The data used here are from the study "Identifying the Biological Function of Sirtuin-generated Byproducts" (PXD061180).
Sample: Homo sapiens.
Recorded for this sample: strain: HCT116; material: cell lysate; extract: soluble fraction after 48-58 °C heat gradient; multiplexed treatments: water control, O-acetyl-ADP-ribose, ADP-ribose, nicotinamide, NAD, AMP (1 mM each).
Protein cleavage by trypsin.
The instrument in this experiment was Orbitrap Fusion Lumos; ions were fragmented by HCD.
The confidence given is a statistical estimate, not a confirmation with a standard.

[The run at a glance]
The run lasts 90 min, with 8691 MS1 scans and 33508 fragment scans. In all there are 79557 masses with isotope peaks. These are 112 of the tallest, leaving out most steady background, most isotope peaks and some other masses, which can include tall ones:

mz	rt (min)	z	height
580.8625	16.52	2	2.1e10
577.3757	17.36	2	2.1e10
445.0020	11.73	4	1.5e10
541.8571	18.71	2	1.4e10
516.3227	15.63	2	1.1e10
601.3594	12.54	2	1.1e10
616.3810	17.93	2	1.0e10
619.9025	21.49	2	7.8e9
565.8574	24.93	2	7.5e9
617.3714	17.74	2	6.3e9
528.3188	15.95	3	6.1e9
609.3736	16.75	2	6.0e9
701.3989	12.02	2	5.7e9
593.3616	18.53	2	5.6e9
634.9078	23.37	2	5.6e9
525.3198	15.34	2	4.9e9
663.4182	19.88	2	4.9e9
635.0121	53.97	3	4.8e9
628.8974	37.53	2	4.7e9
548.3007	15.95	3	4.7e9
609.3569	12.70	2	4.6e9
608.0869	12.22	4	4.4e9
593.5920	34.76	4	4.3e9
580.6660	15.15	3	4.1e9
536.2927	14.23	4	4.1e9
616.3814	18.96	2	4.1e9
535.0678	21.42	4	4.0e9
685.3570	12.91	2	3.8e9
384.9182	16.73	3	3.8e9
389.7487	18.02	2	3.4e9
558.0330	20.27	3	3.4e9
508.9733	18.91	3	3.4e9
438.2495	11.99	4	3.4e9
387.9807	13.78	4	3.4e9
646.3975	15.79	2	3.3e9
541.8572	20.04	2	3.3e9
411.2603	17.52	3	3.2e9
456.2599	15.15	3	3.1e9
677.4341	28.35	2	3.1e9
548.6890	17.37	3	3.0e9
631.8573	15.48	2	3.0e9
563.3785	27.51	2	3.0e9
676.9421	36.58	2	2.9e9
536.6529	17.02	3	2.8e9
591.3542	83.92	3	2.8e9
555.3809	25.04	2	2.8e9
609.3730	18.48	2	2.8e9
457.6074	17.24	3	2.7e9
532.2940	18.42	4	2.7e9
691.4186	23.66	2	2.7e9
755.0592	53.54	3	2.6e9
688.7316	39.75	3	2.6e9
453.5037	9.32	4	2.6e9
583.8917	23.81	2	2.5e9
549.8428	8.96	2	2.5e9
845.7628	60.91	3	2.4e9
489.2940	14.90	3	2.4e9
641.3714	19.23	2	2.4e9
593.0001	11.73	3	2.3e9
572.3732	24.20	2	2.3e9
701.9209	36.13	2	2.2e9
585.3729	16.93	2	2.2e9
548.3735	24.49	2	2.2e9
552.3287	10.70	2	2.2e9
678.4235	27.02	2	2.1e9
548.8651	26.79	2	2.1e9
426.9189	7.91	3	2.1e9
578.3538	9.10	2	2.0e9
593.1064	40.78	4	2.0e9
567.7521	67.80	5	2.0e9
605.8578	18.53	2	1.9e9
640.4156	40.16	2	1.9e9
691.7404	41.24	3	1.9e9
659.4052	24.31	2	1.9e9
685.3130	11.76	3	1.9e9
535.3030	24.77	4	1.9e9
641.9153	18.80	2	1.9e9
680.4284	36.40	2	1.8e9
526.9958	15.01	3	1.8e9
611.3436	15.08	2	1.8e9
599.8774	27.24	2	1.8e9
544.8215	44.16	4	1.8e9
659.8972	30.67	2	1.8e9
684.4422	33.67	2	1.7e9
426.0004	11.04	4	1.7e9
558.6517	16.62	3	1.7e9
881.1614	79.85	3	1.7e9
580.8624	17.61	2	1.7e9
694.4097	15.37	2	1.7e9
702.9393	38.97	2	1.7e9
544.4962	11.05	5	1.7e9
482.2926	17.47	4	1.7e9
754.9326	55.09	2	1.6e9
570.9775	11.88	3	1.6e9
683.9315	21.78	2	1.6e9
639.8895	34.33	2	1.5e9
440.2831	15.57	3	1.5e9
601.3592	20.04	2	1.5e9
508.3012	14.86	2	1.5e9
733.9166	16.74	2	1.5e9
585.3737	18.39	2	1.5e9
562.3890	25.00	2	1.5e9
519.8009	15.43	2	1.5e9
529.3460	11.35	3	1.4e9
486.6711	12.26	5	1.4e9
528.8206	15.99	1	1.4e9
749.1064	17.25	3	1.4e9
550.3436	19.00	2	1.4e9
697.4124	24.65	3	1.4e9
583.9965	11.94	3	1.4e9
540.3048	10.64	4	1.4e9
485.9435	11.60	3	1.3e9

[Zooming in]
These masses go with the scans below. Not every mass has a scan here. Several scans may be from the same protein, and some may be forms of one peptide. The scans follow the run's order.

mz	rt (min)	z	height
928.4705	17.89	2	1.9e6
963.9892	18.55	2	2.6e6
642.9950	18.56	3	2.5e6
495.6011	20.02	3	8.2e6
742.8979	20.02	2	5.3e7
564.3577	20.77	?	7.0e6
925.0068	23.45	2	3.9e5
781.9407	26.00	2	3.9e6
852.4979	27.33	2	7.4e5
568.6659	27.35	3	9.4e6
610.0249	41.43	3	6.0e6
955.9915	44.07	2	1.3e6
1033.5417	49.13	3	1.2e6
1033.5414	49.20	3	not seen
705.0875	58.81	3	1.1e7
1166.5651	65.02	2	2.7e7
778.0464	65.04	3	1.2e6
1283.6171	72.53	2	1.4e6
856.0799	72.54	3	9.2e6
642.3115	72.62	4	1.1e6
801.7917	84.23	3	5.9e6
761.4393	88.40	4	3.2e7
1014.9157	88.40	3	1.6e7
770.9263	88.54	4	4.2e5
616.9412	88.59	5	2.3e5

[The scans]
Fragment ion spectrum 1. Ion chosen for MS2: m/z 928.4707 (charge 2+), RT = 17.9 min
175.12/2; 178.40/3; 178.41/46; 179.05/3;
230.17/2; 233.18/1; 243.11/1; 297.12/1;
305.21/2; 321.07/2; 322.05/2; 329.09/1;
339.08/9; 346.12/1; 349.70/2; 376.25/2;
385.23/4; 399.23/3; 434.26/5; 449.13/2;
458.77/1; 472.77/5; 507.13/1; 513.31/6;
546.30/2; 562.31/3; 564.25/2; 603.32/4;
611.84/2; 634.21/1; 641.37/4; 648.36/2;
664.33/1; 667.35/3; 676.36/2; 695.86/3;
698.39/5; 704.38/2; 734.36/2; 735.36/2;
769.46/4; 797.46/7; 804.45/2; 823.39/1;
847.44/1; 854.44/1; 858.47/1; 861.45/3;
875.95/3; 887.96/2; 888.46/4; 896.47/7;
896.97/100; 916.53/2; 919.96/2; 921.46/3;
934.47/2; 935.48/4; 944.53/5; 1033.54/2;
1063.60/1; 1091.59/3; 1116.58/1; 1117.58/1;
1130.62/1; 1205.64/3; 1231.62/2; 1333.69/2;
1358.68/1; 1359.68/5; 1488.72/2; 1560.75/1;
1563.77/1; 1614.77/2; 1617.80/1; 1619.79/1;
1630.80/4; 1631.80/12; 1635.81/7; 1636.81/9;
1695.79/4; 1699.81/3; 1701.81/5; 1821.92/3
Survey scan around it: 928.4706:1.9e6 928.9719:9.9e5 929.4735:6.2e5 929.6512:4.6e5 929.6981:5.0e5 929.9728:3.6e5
Fragment ions: 175.12 y1+, 564.25 y5+, 734.36 y7+, 847.44 y8+, 934.47 y9+, 1033.54 y10+, 434.26 b1+, 562.31 b2+, 676.36 b3+, 823.39 b4+, 1116.58 y11-CH4SO+, 1358.68 y13-CH4SO+, 858.47 b5-CH4SO+, 648.36 a3+, 896.47 parent-CH4SO++, 305.21 tag ion, 1117.58 y11-CH4SO+ isotope
Assignment: [TMTpro]-EQNM[Oxidation]VSIAVGC[Carbamidomethyl]ATR
Assignment confidence: 90%
Next best: none found
Source protein: Transketolase (TKT, P29401)

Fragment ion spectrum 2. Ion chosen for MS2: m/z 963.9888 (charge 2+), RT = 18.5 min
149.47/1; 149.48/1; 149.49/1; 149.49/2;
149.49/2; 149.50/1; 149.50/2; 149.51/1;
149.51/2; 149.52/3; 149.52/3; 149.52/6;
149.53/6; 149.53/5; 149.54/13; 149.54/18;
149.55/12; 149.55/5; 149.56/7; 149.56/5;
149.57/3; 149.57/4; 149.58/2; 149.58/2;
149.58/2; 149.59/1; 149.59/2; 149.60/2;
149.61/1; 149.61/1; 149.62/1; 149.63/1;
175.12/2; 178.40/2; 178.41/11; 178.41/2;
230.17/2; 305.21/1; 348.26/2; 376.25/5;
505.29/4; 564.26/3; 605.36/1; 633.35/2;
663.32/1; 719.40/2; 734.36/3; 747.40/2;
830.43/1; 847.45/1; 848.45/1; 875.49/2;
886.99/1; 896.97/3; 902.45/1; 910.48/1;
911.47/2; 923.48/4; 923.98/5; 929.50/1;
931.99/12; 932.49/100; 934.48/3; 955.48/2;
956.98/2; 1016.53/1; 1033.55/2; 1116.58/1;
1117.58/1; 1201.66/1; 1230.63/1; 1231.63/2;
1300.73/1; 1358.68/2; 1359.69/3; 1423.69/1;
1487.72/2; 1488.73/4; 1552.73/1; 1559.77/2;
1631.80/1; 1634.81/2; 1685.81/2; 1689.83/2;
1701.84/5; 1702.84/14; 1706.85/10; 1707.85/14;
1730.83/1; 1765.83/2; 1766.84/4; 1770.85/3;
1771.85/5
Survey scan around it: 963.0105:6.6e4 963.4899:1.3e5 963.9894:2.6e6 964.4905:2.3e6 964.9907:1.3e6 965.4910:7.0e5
Against scan 1, the neutral mass is about 71.04 Da heavier. The peaks in common include scan 1's y1+, y5+, y7+, y8+, y9+ and y10+. Shifted by that mass: that scan's b1+ to 505.29 (b2+ here), b2+ to 633.35 (b3+ here), b3+ to 747.40 (b4+ here).
Fragment ions: 175.12 y1+, 564.26 y5+, 663.32 y6+, 734.36 y7+, 847.45 y8+, 934.48 y9+, 1033.55 y10+, 376.25 b1+, 505.29 b2+, 633.35 b3+, 747.40 b4+, 1116.58 y11-CH4SO+, 1230.63 y12-CH4SO+, 1358.68 y13-CH4SO+, 1487.72 y14-CH4SO+, 830.43 b5-CH4SO+, 929.50 b6-CH4SO+, 1016.53 b7-CH4SO+, 348.26 a1+, 605.36 a3+, 719.40 a4+, 931.99 parent-CH4SO++, 955.48 parent-NH3++, 305.21 tag ion, 1117.58 y11-CH4SO+ isotope
Assignment: [TMTpro]-AEQNM[Oxidation]VSIAVGC[Carbamidomethyl]ATR
Assignment confidence: 90%
Next best: none found
Source protein: Transketolase (TKT, P29401)

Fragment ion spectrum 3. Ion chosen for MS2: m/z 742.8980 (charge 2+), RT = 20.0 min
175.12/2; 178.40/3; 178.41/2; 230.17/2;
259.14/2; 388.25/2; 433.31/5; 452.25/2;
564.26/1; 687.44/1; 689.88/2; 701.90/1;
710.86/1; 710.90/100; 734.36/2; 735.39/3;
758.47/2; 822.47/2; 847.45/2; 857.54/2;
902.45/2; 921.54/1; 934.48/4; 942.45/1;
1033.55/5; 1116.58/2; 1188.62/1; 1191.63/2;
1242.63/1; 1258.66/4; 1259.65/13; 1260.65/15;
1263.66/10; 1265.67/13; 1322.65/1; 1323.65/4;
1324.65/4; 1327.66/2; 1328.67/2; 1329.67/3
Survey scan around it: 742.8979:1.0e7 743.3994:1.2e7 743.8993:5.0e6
Against scan 1, the neutral mass is about 371.15 Da lighter. The peaks in common include that scan's y1+, y5+, y7+, y8+, y9+ and y10+. Moved by the same mass: scan 1's b4+ to 452.25 (b1+ here).
Fragment ions: 175.12 y1+, 564.26 y5+, 734.36 y7+, 847.45 y8+, 934.48 y9+, 1033.55 y10+, 452.25 b1+, 822.47 b5+, 921.54 b6+, 259.14 y2-NH3+, 687.44 b4-CH4SO+, 758.47 b5-CH4SO+, 857.54 b6-CH4SO+, 1191.63 b9-H2O+, 710.90 parent-CH4SO++
Assignment: [TMTpro]-M[Oxidation]VSIAVGC[Carbamidomethyl]ATR
Assignment confidence: 90%
Next best: none found
Source protein: Transketolase (TKT, P29401)

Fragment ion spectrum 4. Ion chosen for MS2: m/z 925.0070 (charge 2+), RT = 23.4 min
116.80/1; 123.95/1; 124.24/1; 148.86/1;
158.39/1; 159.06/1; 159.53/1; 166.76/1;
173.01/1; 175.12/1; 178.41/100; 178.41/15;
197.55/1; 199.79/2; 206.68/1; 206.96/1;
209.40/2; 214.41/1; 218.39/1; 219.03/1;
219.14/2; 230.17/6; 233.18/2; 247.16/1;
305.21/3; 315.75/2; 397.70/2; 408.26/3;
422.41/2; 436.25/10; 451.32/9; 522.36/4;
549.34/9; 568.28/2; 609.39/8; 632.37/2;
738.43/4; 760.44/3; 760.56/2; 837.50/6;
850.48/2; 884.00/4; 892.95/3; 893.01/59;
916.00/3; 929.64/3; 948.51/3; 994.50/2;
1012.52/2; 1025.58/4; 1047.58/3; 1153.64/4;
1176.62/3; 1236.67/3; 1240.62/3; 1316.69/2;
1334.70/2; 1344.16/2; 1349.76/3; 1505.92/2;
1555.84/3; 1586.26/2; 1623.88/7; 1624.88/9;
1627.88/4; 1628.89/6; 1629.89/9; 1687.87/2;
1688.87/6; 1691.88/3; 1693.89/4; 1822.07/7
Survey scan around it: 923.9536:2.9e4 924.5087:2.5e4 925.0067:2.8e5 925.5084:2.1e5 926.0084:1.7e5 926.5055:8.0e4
Fragment ions: 451.32 y1+, 522.36 y2+, 609.39 y3+, 738.43 y4+, 837.50 y5+, 1025.58 y7+, 1153.64 y8+, 436.25 b1+, 549.34 b2+, 1012.52 b6+, 1240.62 b8+, 1236.67 y9-CH4SO+, 1349.76 y10-CH4SO+, 632.37 b3-CH4SO+, 760.44 b4-CH4SO+, 948.51 b6-CH4SO+, 994.50 b6-H2O+, 1047.58 b7-CH4SO+, 1176.62 b8-CH4SO+, 1334.70 b10-CH4SO+, 408.26 a1+, 893.01 parent-CH4SO++, 916.00 parent-H2O++, 305.21 tag ion
Assignment: [TMTpro]-MLM[Oxidation]QSTVESAK[TMTpro]
Assignment confidence: 99%
Next best: none found
Source protein: C-1-tetrahydrofolate synthase, cytoplasmic (MTHFD1, P11586)

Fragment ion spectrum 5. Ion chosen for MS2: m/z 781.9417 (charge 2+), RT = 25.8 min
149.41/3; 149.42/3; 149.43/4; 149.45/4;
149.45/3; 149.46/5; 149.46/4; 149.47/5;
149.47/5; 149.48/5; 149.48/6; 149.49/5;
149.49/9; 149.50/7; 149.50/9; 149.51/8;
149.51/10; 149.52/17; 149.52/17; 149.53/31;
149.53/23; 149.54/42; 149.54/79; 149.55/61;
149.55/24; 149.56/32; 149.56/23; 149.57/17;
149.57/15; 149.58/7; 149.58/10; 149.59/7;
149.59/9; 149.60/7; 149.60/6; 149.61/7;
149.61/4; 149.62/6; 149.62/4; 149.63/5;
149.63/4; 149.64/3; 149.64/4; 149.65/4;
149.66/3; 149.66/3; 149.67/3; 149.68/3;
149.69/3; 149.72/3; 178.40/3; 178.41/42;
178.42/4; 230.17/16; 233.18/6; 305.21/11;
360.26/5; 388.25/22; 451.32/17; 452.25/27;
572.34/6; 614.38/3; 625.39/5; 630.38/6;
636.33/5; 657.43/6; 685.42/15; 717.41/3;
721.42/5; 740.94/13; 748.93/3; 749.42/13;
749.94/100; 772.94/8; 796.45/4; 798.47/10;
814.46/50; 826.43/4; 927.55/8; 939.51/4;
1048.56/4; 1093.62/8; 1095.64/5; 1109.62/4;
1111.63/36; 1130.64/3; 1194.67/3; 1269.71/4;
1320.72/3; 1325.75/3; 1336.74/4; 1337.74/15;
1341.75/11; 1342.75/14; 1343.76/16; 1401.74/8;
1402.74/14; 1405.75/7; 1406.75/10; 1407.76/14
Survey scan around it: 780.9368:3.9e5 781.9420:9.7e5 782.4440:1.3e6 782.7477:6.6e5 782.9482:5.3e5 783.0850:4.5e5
Fragment ions: 451.32 y1+, 614.38 y2+, 814.46 y4+, 927.55 y5+, 1111.63 y7+, 452.25 b1+, 636.33 b3+, 749.42 b4+, 796.45 y4-H2O+, 1093.62 y7-H2O+, 572.34 b3-CH4SO+, 685.42 b4-CH4SO+, 798.47 b5-CH4SO+, 1048.56 b7-CH4SO+, 721.42 a4+, 749.94 parent-CH4SO++, 772.94 parent-H2O++, 305.21 tag ion
Assignment: [TMTpro]-M[Oxidation]PSLP[Oxidation]SYK[TMTpro]
Assignment confidence: 25%
Next best: other, probability 75%
Source protein: Transketolase (TKT, P29401), if the peptide is right

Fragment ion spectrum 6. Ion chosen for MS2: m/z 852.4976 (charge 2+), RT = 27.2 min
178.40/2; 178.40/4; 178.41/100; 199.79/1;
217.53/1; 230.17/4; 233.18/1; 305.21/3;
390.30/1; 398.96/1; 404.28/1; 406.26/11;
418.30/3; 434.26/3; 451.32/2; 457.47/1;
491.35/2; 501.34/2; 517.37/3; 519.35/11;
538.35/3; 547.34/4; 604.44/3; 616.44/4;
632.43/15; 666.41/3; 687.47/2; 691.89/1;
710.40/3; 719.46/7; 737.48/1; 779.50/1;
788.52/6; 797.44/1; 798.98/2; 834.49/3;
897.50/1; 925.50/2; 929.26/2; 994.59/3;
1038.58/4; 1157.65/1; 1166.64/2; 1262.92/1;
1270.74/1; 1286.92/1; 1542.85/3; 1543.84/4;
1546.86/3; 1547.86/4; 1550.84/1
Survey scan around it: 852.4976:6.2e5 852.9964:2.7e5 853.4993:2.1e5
Fragment ions: 451.32 y1+, 538.35 y2+, 666.41 y3+, 779.50 y4+, 994.59 y6+, 1157.65 y7+, 1270.74 y8+, 434.26 b1+, 547.34 b2+, 710.40 b3+, 797.44 b4+, 925.50 b5+, 1038.58 b6+, 1166.64 b7+, 406.26 a1+, 519.35 a2+, 897.50 a5+, 305.21 tag ion
Assignment: [TMTpro]-EIYSQIQSK[TMTpro]
Assignment confidence: 99%
Next best: none found
Source protein: Transketolase (TKT, P29401)

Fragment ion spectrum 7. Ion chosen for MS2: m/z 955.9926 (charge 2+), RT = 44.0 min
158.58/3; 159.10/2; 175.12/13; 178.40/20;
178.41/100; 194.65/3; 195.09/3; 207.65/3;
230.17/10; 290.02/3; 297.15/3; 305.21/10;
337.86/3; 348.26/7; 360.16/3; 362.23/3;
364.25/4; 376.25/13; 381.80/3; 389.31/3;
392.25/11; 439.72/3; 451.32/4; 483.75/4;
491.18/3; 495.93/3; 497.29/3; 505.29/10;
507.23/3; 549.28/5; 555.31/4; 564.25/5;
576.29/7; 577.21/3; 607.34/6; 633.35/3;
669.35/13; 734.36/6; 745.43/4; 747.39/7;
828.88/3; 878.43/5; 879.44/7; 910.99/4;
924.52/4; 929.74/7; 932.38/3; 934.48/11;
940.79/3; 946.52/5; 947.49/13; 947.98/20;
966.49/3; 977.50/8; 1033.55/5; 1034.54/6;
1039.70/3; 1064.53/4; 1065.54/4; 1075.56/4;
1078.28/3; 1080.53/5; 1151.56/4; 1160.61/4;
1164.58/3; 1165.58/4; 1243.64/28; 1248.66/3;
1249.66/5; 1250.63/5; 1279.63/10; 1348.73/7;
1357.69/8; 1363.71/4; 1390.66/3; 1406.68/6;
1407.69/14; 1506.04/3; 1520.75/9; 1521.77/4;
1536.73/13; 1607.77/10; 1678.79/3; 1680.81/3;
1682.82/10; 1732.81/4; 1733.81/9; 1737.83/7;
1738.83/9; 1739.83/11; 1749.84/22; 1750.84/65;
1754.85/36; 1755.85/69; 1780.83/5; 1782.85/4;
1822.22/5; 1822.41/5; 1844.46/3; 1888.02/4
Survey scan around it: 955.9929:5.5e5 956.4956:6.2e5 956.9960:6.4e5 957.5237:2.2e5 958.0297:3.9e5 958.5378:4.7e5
Compared with scan 2, this peptide measures about 15.99 Da lighter. The peaks in common include scan 2's b2+, b3+, b4+, y1+, y5+, y7+, y9+ and y10+.
Fragment ions: 175.12 y1+, 507.23 y4+, 564.25 y5+, 734.36 y7+, 934.48 y9+, 1033.55 y10+, 1164.58 y11+, 1406.68 y13+, 376.25 b1+, 505.29 b2+, 633.35 b3+, 747.39 b4+, 878.43 b5+, 977.50 b6+, 1064.53 b7+, 1248.66 b9+, 348.26 a1+, 305.21 tag ion, 1034.54 y10+ isotope, 1065.54 b7+ isotope, 1165.58 y11+ isotope
Assignment: [TMTpro]-AEQNMVSIAVGC[Carbamidomethyl]ATR
Assignment confidence: 90%
Next best: none found
Source protein: Transketolase (TKT, P29401)

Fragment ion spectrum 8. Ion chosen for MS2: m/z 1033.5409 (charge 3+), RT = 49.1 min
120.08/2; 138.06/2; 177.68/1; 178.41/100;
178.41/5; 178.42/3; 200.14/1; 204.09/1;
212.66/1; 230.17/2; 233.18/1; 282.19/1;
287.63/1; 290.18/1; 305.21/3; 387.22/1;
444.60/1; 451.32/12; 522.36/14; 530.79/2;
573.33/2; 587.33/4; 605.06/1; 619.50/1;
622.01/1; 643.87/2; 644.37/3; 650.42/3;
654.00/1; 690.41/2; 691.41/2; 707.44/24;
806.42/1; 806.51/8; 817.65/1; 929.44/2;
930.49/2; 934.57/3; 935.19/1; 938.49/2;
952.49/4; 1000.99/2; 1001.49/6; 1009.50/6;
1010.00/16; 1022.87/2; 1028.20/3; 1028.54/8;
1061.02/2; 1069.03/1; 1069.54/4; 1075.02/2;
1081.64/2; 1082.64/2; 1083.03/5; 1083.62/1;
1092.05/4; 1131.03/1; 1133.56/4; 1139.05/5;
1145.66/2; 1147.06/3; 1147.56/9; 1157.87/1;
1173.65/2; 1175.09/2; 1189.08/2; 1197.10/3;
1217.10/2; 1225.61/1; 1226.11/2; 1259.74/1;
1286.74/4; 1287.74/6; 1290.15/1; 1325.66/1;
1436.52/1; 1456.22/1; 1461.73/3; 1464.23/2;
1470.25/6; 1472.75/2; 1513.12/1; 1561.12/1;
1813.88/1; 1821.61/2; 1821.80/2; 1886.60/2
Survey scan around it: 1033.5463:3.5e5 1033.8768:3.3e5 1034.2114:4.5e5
Fragment ions: 451.32 y1+, 522.36 y2+, 650.42 y3+, 707.44 y4+, 806.51 y5+, 934.57 y6+, 1081.64 y7+, 1225.61 y19++, 530.79 b7++, 1173.65 b8+, 587.33 b8++, 1286.74 b9+, 643.87 b9++, 1009.50 b15++, 1083.03 b16++, 1147.06 b17++, 690.41 y4-NH3+, 1217.10 y19-NH3++, 1000.99 b15-NH3++, 1145.66 a8+, 120.08 immonium F, 305.21 tag ion, 1226.11 y19++ isotope, 1287.74 b9+ isotope
Assignment: [TMTpro]-TSRPENAIIYNNNED[Dehydrated]FQVGQAK[TMTpro]
Assignment confidence: 55%
Next best: [TMTpro]-TSRPENAIIYNNNE[Dehydrated]DFQVGQAK[TMTpro], probability 30%; other, probability 15%
The site of the modification is ambiguous.
Source protein: Transketolase (TKT, P29401)

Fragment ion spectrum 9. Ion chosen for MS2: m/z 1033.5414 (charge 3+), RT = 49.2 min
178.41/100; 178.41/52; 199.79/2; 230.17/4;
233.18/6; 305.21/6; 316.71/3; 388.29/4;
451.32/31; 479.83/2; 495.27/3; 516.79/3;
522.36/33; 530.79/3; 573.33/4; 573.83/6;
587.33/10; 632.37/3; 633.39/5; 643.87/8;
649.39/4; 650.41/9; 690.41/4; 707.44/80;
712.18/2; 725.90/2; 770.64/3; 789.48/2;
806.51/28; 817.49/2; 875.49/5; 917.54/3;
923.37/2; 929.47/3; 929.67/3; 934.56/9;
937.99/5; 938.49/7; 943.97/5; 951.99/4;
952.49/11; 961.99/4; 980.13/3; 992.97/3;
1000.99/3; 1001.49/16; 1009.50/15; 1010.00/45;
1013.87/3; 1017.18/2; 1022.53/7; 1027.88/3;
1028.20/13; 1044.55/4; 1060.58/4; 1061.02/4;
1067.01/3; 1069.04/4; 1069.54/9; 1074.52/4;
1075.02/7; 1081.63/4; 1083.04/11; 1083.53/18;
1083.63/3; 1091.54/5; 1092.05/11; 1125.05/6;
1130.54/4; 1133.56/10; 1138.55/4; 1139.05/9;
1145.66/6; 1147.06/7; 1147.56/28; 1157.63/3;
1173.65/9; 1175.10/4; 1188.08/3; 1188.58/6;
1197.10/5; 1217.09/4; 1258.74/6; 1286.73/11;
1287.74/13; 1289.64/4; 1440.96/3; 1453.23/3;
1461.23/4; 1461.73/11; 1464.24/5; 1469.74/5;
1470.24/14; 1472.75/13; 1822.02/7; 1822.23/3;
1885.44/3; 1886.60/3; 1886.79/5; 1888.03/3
Fragment ions: 451.32 y1+, 522.36 y2+, 650.41 y3+, 707.44 y4+, 806.51 y5+, 934.56 y6+, 1081.63 y7+, 649.39 b3+, 875.49 b5+, 495.27 b6++, 1060.58 b7+, 530.79 b7++, 1173.65 b8+, 587.33 b8++, 1286.73 b9+, 643.87 b9++, 951.99 b14++, 1009.50 b15++, 1083.04 b16++, 1147.06 b17++, 633.39 y3-NH3+, 690.41 y4-NH3+, 789.48 y5-NH3+, 917.54 y6-NH3+, 632.37 b3-NH3+, 1000.99 b15-NH3++, 1074.52 b16-NH3++, 1138.55 b17-NH3++, 1188.08 b18-NH3++, 1145.66 a8+, 1258.74 a9+, 1027.88 parent-NH3+++, 305.21 tag ion, 1075.02 b16-NH3++ isotope, 1083.53 b16++ isotope, 1139.05 b17-NH3++ isotope, 1188.58 b18-NH3++ isotope, 1287.74 b9+ isotope
Assignment: [TMTpro]-TSRPENAIIYNNNE[Dehydrated]DFQVGQAK[TMTpro]
Assignment confidence: 70%
Next best: [TMTpro]-TSRPENAIIYNNNED[Dehydrated]FQVGQAK[TMTpro], probability 15%; other, probability 15%
The site of the modification is ambiguous.
Source protein: Transketolase (TKT, P29401)

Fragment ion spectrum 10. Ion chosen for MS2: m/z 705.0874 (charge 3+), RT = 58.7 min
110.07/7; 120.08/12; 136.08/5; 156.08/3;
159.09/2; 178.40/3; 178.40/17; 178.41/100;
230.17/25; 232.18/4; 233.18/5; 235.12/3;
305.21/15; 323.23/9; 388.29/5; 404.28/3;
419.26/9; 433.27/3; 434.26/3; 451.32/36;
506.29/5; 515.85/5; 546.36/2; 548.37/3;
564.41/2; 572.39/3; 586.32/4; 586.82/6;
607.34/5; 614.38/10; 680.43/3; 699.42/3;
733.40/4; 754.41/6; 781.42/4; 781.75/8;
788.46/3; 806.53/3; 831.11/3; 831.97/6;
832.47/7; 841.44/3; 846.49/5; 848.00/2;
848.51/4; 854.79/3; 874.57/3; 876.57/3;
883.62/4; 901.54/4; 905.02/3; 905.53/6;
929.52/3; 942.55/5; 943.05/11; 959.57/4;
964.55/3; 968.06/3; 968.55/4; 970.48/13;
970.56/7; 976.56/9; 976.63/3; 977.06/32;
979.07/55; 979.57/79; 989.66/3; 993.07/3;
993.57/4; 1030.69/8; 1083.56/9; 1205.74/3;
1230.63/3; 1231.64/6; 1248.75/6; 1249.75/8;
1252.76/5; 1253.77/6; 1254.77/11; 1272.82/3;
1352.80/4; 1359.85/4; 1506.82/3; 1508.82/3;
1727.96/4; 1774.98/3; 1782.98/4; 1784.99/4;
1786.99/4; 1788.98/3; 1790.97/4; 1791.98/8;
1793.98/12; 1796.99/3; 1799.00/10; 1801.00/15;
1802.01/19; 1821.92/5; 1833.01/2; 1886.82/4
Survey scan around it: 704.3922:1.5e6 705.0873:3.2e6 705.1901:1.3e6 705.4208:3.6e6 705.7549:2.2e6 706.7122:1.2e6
Fragment ions: 451.32 y1+, 883.62 y2+, 1030.69 y3+, 515.85 y3++, 572.39 y4++, 1272.82 y5+, 1359.85 y6+, 680.43 y6++, 848.00 y9++, 419.26 b1+, 506.29 b2+, 607.34 b3+, 754.41 b4+, 841.44 b5+, 970.48 b6+, 1083.56 b7+, 1230.63 b8+, 831.97 b9++, 120.08 immonium F, 305.21 tag ion, 832.47 b9++ isotope, 848.51 y9++ isotope
Assignment: [TMTpro]-NSTFSEIFK[TMTpro]K[TMTpro]
Assignment confidence: 99%
Next best: none found
Source protein: Transketolase (TKT, P29401)

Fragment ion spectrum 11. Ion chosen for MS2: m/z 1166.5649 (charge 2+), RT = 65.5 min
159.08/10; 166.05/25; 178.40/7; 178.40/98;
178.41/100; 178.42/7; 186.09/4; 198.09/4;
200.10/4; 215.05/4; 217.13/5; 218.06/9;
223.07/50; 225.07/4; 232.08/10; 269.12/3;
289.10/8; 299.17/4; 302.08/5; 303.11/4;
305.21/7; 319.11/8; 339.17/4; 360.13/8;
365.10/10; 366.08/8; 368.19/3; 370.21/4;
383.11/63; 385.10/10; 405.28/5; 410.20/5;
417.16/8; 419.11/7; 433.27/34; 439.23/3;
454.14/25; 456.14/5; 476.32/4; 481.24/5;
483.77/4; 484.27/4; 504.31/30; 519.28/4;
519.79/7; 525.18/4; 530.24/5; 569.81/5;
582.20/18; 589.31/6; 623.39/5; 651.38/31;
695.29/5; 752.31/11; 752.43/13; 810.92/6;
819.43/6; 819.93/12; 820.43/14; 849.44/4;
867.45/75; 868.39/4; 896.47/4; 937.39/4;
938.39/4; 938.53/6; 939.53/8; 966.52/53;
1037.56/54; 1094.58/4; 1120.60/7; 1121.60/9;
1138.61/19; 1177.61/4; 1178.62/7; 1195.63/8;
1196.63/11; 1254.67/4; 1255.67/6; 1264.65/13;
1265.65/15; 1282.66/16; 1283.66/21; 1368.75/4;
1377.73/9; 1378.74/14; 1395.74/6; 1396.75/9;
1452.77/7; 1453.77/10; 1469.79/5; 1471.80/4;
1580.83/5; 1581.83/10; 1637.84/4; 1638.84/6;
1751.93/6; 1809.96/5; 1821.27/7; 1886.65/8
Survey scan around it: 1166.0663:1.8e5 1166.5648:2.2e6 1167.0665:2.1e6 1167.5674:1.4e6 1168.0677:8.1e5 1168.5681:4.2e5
Fragment ions: 166.05 y1+, 223.07 y2+, 383.11 y3+, 454.14 y4+, 525.18 y5+, 582.20 y6+, 695.29 y7+, 752.31 y8+, 937.39 y10+, 433.27 b1+, 504.31 b2+, 651.38 b3+, 752.43 b4+, 867.45 b5+, 966.52 b6+, 1037.56 b7+, 1138.61 b8+, 1195.63 b9+, 1282.66 b10+, 1395.74 b11+, 1452.77 b12+, 1580.83 b13+, 1637.84 b14+, 159.08 y2-CH4SO+, 319.11 y3-CH4SO+, 365.10 y3-H2O+, 849.44 b5-H2O+, 1120.60 b8-H2O+, 1177.61 b9-H2O+, 1264.65 b10-H2O+, 1377.73 b11-H2O+, 405.28 a1+, 476.32 a2+, 623.39 a3+, 938.53 a6+, 1254.67 a10+, 186.09 int GQ, 200.10 int GAA, 218.06 int C[Carbamidomethyl]G, 232.08 int AC[Carbamidomethyl], 289.10 int AC[Carbamidomethyl]G, 299.17 int LGQ, 303.11 int AAC[Carbamidomethyl], 360.13 int GAAC[Carbamidomethyl], 305.21 tag ion, 1121.60 b8-H2O+ isotope, 1196.63 b9+ isotope, 1265.65 b10-H2O+ isotope, 1283.66 b10+ isotope, 1378.74 b11-H2O+ isotope, 1396.75 b11+ isotope, 1453.77 b12+ isotope, 1638.84 b14+ isotope
Assignment: [TMTpro]-QAFTDVATGSLGQGLGAAC[Carbamidomethyl]GM[Oxidation]
Assignment confidence: 99%
Next best: none found
Source protein: Transketolase (TKT, P29401)

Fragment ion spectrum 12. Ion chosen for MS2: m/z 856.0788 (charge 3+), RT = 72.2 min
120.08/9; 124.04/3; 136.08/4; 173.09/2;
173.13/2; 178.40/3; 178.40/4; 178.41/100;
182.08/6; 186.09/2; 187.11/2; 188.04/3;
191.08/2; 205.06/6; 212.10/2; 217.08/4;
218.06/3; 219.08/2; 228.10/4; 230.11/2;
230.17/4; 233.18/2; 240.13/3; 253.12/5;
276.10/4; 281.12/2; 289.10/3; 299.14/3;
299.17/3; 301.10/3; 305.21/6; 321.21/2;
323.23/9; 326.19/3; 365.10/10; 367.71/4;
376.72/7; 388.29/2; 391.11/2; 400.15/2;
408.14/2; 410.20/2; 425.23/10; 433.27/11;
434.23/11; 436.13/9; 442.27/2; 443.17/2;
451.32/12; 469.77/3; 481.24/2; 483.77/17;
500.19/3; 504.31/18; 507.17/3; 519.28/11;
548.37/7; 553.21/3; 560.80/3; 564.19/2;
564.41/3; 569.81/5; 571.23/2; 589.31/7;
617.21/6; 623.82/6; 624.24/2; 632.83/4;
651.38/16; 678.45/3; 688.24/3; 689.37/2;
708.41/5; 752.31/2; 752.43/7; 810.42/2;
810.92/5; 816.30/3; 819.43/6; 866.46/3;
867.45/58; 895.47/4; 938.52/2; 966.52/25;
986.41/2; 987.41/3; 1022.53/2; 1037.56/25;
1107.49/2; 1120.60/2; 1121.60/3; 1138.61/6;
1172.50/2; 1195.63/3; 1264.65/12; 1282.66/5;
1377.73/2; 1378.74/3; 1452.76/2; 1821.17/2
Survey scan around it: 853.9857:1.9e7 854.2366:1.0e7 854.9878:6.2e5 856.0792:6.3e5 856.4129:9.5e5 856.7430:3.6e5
Against scan 11, this peptide measures about 234.10 Da heavier. Shared peaks include that scan's b4+, b5+, b6+, b7+, b8+, b9+, b10+ and b12+. Moved by the same mass: that scan's y1+ to 400.15 (y3+ here), y3+ to 617.21 (y5+ here), y4+ to 688.24 (y6+ here), y6+ to 816.30 (y8+ here), y8+ to 986.41 (y10+ here).
Fragment ions: 182.08 y1+, 253.12 y2+, 400.15 y3+, 617.21 y5+, 688.24 y6+, 816.30 y8+, 986.41 y10+, 433.27 b1+, 504.31 b2+, 651.38 b3+, 752.43 b4+, 867.45 b5+, 966.52 b6+, 1037.56 b7+, 1138.61 b8+, 1195.63 b9+, 1282.66 b10+, 1452.76 b12+, 553.21 y5-CH4SO+, 624.24 y6-CH4SO+, 752.31 y8-CH4SO+, 1107.49 y12-CH4SO+, 1120.60 b8-H2O+, 1264.65 b10-H2O+, 1377.73 b11-H2O+, 938.52 a6+, 212.10 int ATG-H2O, 230.11 int ATG, 276.10 int GM[Oxidation]A, 289.10 int AC[Carbamidomethyl]G, 299.17 int LGQ, 365.10 int C[Carbamidomethyl]GM[Oxidation], 436.13 int AC[Carbamidomethyl]GM[Oxidation], 120.08 immonium F, 136.08 immonium Y, 305.21 tag ion, 1121.60 b8-H2O+ isotope, 1378.74 b11-H2O+ isotope
Assignment: [TMTpro]-QAFTDVATGSLGQGLGAAC[Carbamidomethyl]GM[Oxidation]AY
Assignment confidence: 99%
Next best: none found
Source protein: Transketolase (TKT, P29401)

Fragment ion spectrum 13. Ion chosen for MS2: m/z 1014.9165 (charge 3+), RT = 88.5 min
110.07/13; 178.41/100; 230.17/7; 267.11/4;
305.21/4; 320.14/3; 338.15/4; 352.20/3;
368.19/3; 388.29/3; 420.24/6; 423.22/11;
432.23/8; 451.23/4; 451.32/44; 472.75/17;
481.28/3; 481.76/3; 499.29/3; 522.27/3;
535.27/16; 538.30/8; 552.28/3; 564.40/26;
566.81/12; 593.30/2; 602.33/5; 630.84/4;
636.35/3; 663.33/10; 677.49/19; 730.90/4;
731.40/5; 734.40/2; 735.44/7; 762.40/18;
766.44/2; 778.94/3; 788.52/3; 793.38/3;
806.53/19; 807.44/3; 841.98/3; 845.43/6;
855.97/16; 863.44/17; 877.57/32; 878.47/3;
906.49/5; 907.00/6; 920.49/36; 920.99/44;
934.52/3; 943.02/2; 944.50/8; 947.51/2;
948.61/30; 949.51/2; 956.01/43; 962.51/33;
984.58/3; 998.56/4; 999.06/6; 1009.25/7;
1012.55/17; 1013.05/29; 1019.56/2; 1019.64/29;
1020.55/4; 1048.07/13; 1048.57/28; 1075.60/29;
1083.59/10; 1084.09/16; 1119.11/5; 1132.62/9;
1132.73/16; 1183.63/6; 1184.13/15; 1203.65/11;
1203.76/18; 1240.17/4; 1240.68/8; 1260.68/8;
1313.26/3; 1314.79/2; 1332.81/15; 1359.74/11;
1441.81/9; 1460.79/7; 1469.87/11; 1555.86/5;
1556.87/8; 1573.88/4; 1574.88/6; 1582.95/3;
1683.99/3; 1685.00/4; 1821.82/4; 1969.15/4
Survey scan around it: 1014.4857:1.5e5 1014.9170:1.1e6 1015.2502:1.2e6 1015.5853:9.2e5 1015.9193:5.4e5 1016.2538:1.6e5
Fragment ions: 451.32 y1+, 564.40 y2+, 677.49 y3+, 806.53 y4+, 877.57 y5+, 948.61 y6+, 1019.64 y7+, 1132.73 y8+, 1203.76 y9+, 1332.81 y10+, 1469.87 y11+, 735.44 y11++, 1582.95 y12+, 1683.99 y13+, 984.58 y17++, 420.24 b1+, 535.27 b2+, 663.33 b3+, 762.40 b4+, 863.44 b5+, 962.51 b6+, 1075.60 b7+, 1132.62 b8+, 1203.65 b9+, 1260.68 b10+, 1359.74 b11+, 1460.79 b12+, 1573.88 b13+, 855.97 b14++, 920.49 b15++, 956.01 b16++, 1012.55 b17++, 1048.07 b18++, 1083.59 b19++, 1119.11 b20++, 1183.63 b21++, 1240.17 b22++, 788.52 y4-H2O+, 1314.79 y10-H2O+, 845.43 b5-H2O+, 944.50 b6-H2O+, 1555.86 b13-H2O+, 734.40 a4+, 934.52 a6+, 1009.25 parent-NH3+++, 267.11 int HE, 320.14 int HEA-H2O, 338.15 int HEA, 352.20 int TLH, 451.23 int LHEA, 110.07 immonium H, 305.21 tag ion, 920.99 b15++ isotope, 1013.05 b17++ isotope, 1048.57 b18++ isotope, 1084.09 b19++ isotope, 1184.13 b21++ isotope, 1240.68 b22++ isotope, 1556.87 b13-H2O+ isotope, 1574.88 b13+ isotope, 1685.00 y13+ isotope
Assignment: [TMTpro]-DDQVTVIGAGVTLHEALAAAELLK[TMTpro]
Assignment confidence: 99%
Next best: none found
Source protein: Transketolase (TKT, P29401)

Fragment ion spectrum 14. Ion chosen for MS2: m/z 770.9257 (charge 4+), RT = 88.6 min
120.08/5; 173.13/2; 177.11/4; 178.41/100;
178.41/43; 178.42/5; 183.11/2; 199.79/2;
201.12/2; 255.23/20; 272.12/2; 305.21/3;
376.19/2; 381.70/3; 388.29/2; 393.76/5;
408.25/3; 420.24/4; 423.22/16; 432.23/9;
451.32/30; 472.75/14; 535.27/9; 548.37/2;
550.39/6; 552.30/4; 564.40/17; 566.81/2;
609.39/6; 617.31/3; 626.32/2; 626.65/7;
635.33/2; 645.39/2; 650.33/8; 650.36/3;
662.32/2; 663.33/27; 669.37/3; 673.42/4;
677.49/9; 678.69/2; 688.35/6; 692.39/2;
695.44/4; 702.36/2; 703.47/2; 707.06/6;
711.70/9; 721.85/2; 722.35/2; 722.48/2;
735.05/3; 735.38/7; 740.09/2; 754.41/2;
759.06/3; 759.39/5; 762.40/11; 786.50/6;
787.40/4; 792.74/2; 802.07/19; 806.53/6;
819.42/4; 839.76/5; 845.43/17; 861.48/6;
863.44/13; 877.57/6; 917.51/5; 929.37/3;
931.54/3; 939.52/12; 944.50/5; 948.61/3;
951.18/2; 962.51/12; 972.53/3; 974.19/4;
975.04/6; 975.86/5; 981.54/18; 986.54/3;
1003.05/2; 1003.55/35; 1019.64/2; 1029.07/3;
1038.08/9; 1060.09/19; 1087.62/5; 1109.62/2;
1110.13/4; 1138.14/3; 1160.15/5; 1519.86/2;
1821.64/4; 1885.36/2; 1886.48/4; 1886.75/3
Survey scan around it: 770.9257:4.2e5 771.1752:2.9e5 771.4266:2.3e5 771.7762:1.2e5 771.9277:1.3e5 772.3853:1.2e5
Compared with scan 13, this peptide measures about 37.95 Da heavier. Recurring here: that scan's b6+, y1+, y2+, y3+, y4+, y5+, y6+ and y7+. Shifted by that mass, divided by the ion's charge: scan 13's y11++ to 754.41, y17++ to 1003.55.
Fragment ions: 451.32 y1+, 564.40 y2+, 677.49 y3+, 806.53 y4+, 877.57 y5+, 948.61 y6+, 1019.64 y7+, 754.41 y11++, 861.48 y13++, 939.52 y15++, 975.04 y16++, 650.36 y16+++, 1003.55 y17++, 669.37 y17+++, 1060.09 y18++, 707.06 y18+++, 1109.62 y19++, 740.09 y19+++, 1160.15 y20++, 420.24 b1+, 535.27 b2+, 663.33 b3+, 762.40 b4+, 863.44 b5+, 962.51 b6+, 845.43 b5-H2O+, 944.50 b6-H2O+, 635.33 a3+, 272.12 int AAE, 305.21 tag ion, 1110.13 y19++ isotope
Assignment: [TMTpro]-DDQVTVIGAGVTLHEALAAAELLK[TMTpro], carrying a calcium ion in place of two protons (+37.947 Da) at an undetermined site
Assignment confidence: 90%
Next best: none found
Source protein: Transketolase (TKT, P29401)

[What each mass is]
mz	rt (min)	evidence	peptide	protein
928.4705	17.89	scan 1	[TMTpro]-EQNM[Oxidation]VSIAVGC[Carbamidomethyl]ATR	TKT
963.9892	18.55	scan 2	[TMTpro]-AEQNM[Oxidation]VSIAVGC[Carbamidomethyl]ATR	TKT
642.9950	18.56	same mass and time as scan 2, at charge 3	[TMTpro]-AEQNM[Oxidation]VSIAVGC[Carbamidomethyl]ATR	TKT
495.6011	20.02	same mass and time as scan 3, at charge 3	[TMTpro]-M[Oxidation]VSIAVGC[Carbamidomethyl]ATR	TKT
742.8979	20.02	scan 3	[TMTpro]-M[Oxidation]VSIAVGC[Carbamidomethyl]ATR	TKT
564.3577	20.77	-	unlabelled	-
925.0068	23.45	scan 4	[TMTpro]-MLM[Oxidation]QSTVESAK[TMTpro]	MTHFD1
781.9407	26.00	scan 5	[TMTpro]-M[Oxidation]PSLP[Oxidation]SYK[TMTpro] (only a guess)	TKT, if the peptide is right
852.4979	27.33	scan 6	[TMTpro]-EIYSQIQSK[TMTpro]	TKT
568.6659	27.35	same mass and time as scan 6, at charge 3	[TMTpro]-EIYSQIQSK[TMTpro]	TKT
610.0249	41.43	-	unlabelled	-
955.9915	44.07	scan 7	[TMTpro]-AEQNMVSIAVGC[Carbamidomethyl]ATR	TKT
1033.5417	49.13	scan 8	[TMTpro]-TSRPENAIIYNNNED[Dehydrated]FQVGQAK[TMTpro] (site uncertain)	TKT
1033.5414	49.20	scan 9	[TMTpro]-TSRPENAIIYNNNE[Dehydrated]DFQVGQAK[TMTpro] (site uncertain)	TKT
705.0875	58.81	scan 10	[TMTpro]-NSTFSEIFK[TMTpro]K[TMTpro]	TKT
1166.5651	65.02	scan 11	[TMTpro]-QAFTDVATGSLGQGLGAAC[Carbamidomethyl]GM[Oxidation]	TKT
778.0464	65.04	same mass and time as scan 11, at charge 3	[TMTpro]-QAFTDVATGSLGQGLGAAC[Carbamidomethyl]GM[Oxidation]	TKT
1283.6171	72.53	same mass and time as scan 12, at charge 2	[TMTpro]-QAFTDVATGSLGQGLGAAC[Carbamidomethyl]GM[Oxidation]AY	TKT
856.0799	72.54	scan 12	[TMTpro]-QAFTDVATGSLGQGLGAAC[Carbamidomethyl]GM[Oxidation]AY	TKT
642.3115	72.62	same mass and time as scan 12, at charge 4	[TMTpro]-QAFTDVATGSLGQGLGAAC[Carbamidomethyl]GM[Oxidation]AY	TKT
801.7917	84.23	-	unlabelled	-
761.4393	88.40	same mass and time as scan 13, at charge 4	[TMTpro]-DDQVTVIGAGVTLHEALAAAELLK[TMTpro]	TKT
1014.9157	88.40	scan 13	[TMTpro]-DDQVTVIGAGVTLHEALAAAELLK[TMTpro]	TKT
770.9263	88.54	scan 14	[TMTpro]-DDQVTVIGAGVTLHEALAAAELLK[TMTpro], carrying a calcium ion in place of two protons (+37.947 Da) at an undetermined site	TKT
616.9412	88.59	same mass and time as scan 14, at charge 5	[TMTpro]-DDQVTVIGAGVTLHEALAAAELLK[TMTpro] with a calcium ion in place of two protons (+37.947 Da); the site is not settled	TKT

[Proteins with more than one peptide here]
- Scans 1, 2, 3, 6, 7, 8, 9, 10, 11, 12, 13 and 14: 9 peptides of Transketolase (TKT, P29401). These scans cover residues 115-137, 273-281, 344-353, 365-379, 472-493 and 500-523 of its 623 residues. Scan 5 may belong here too.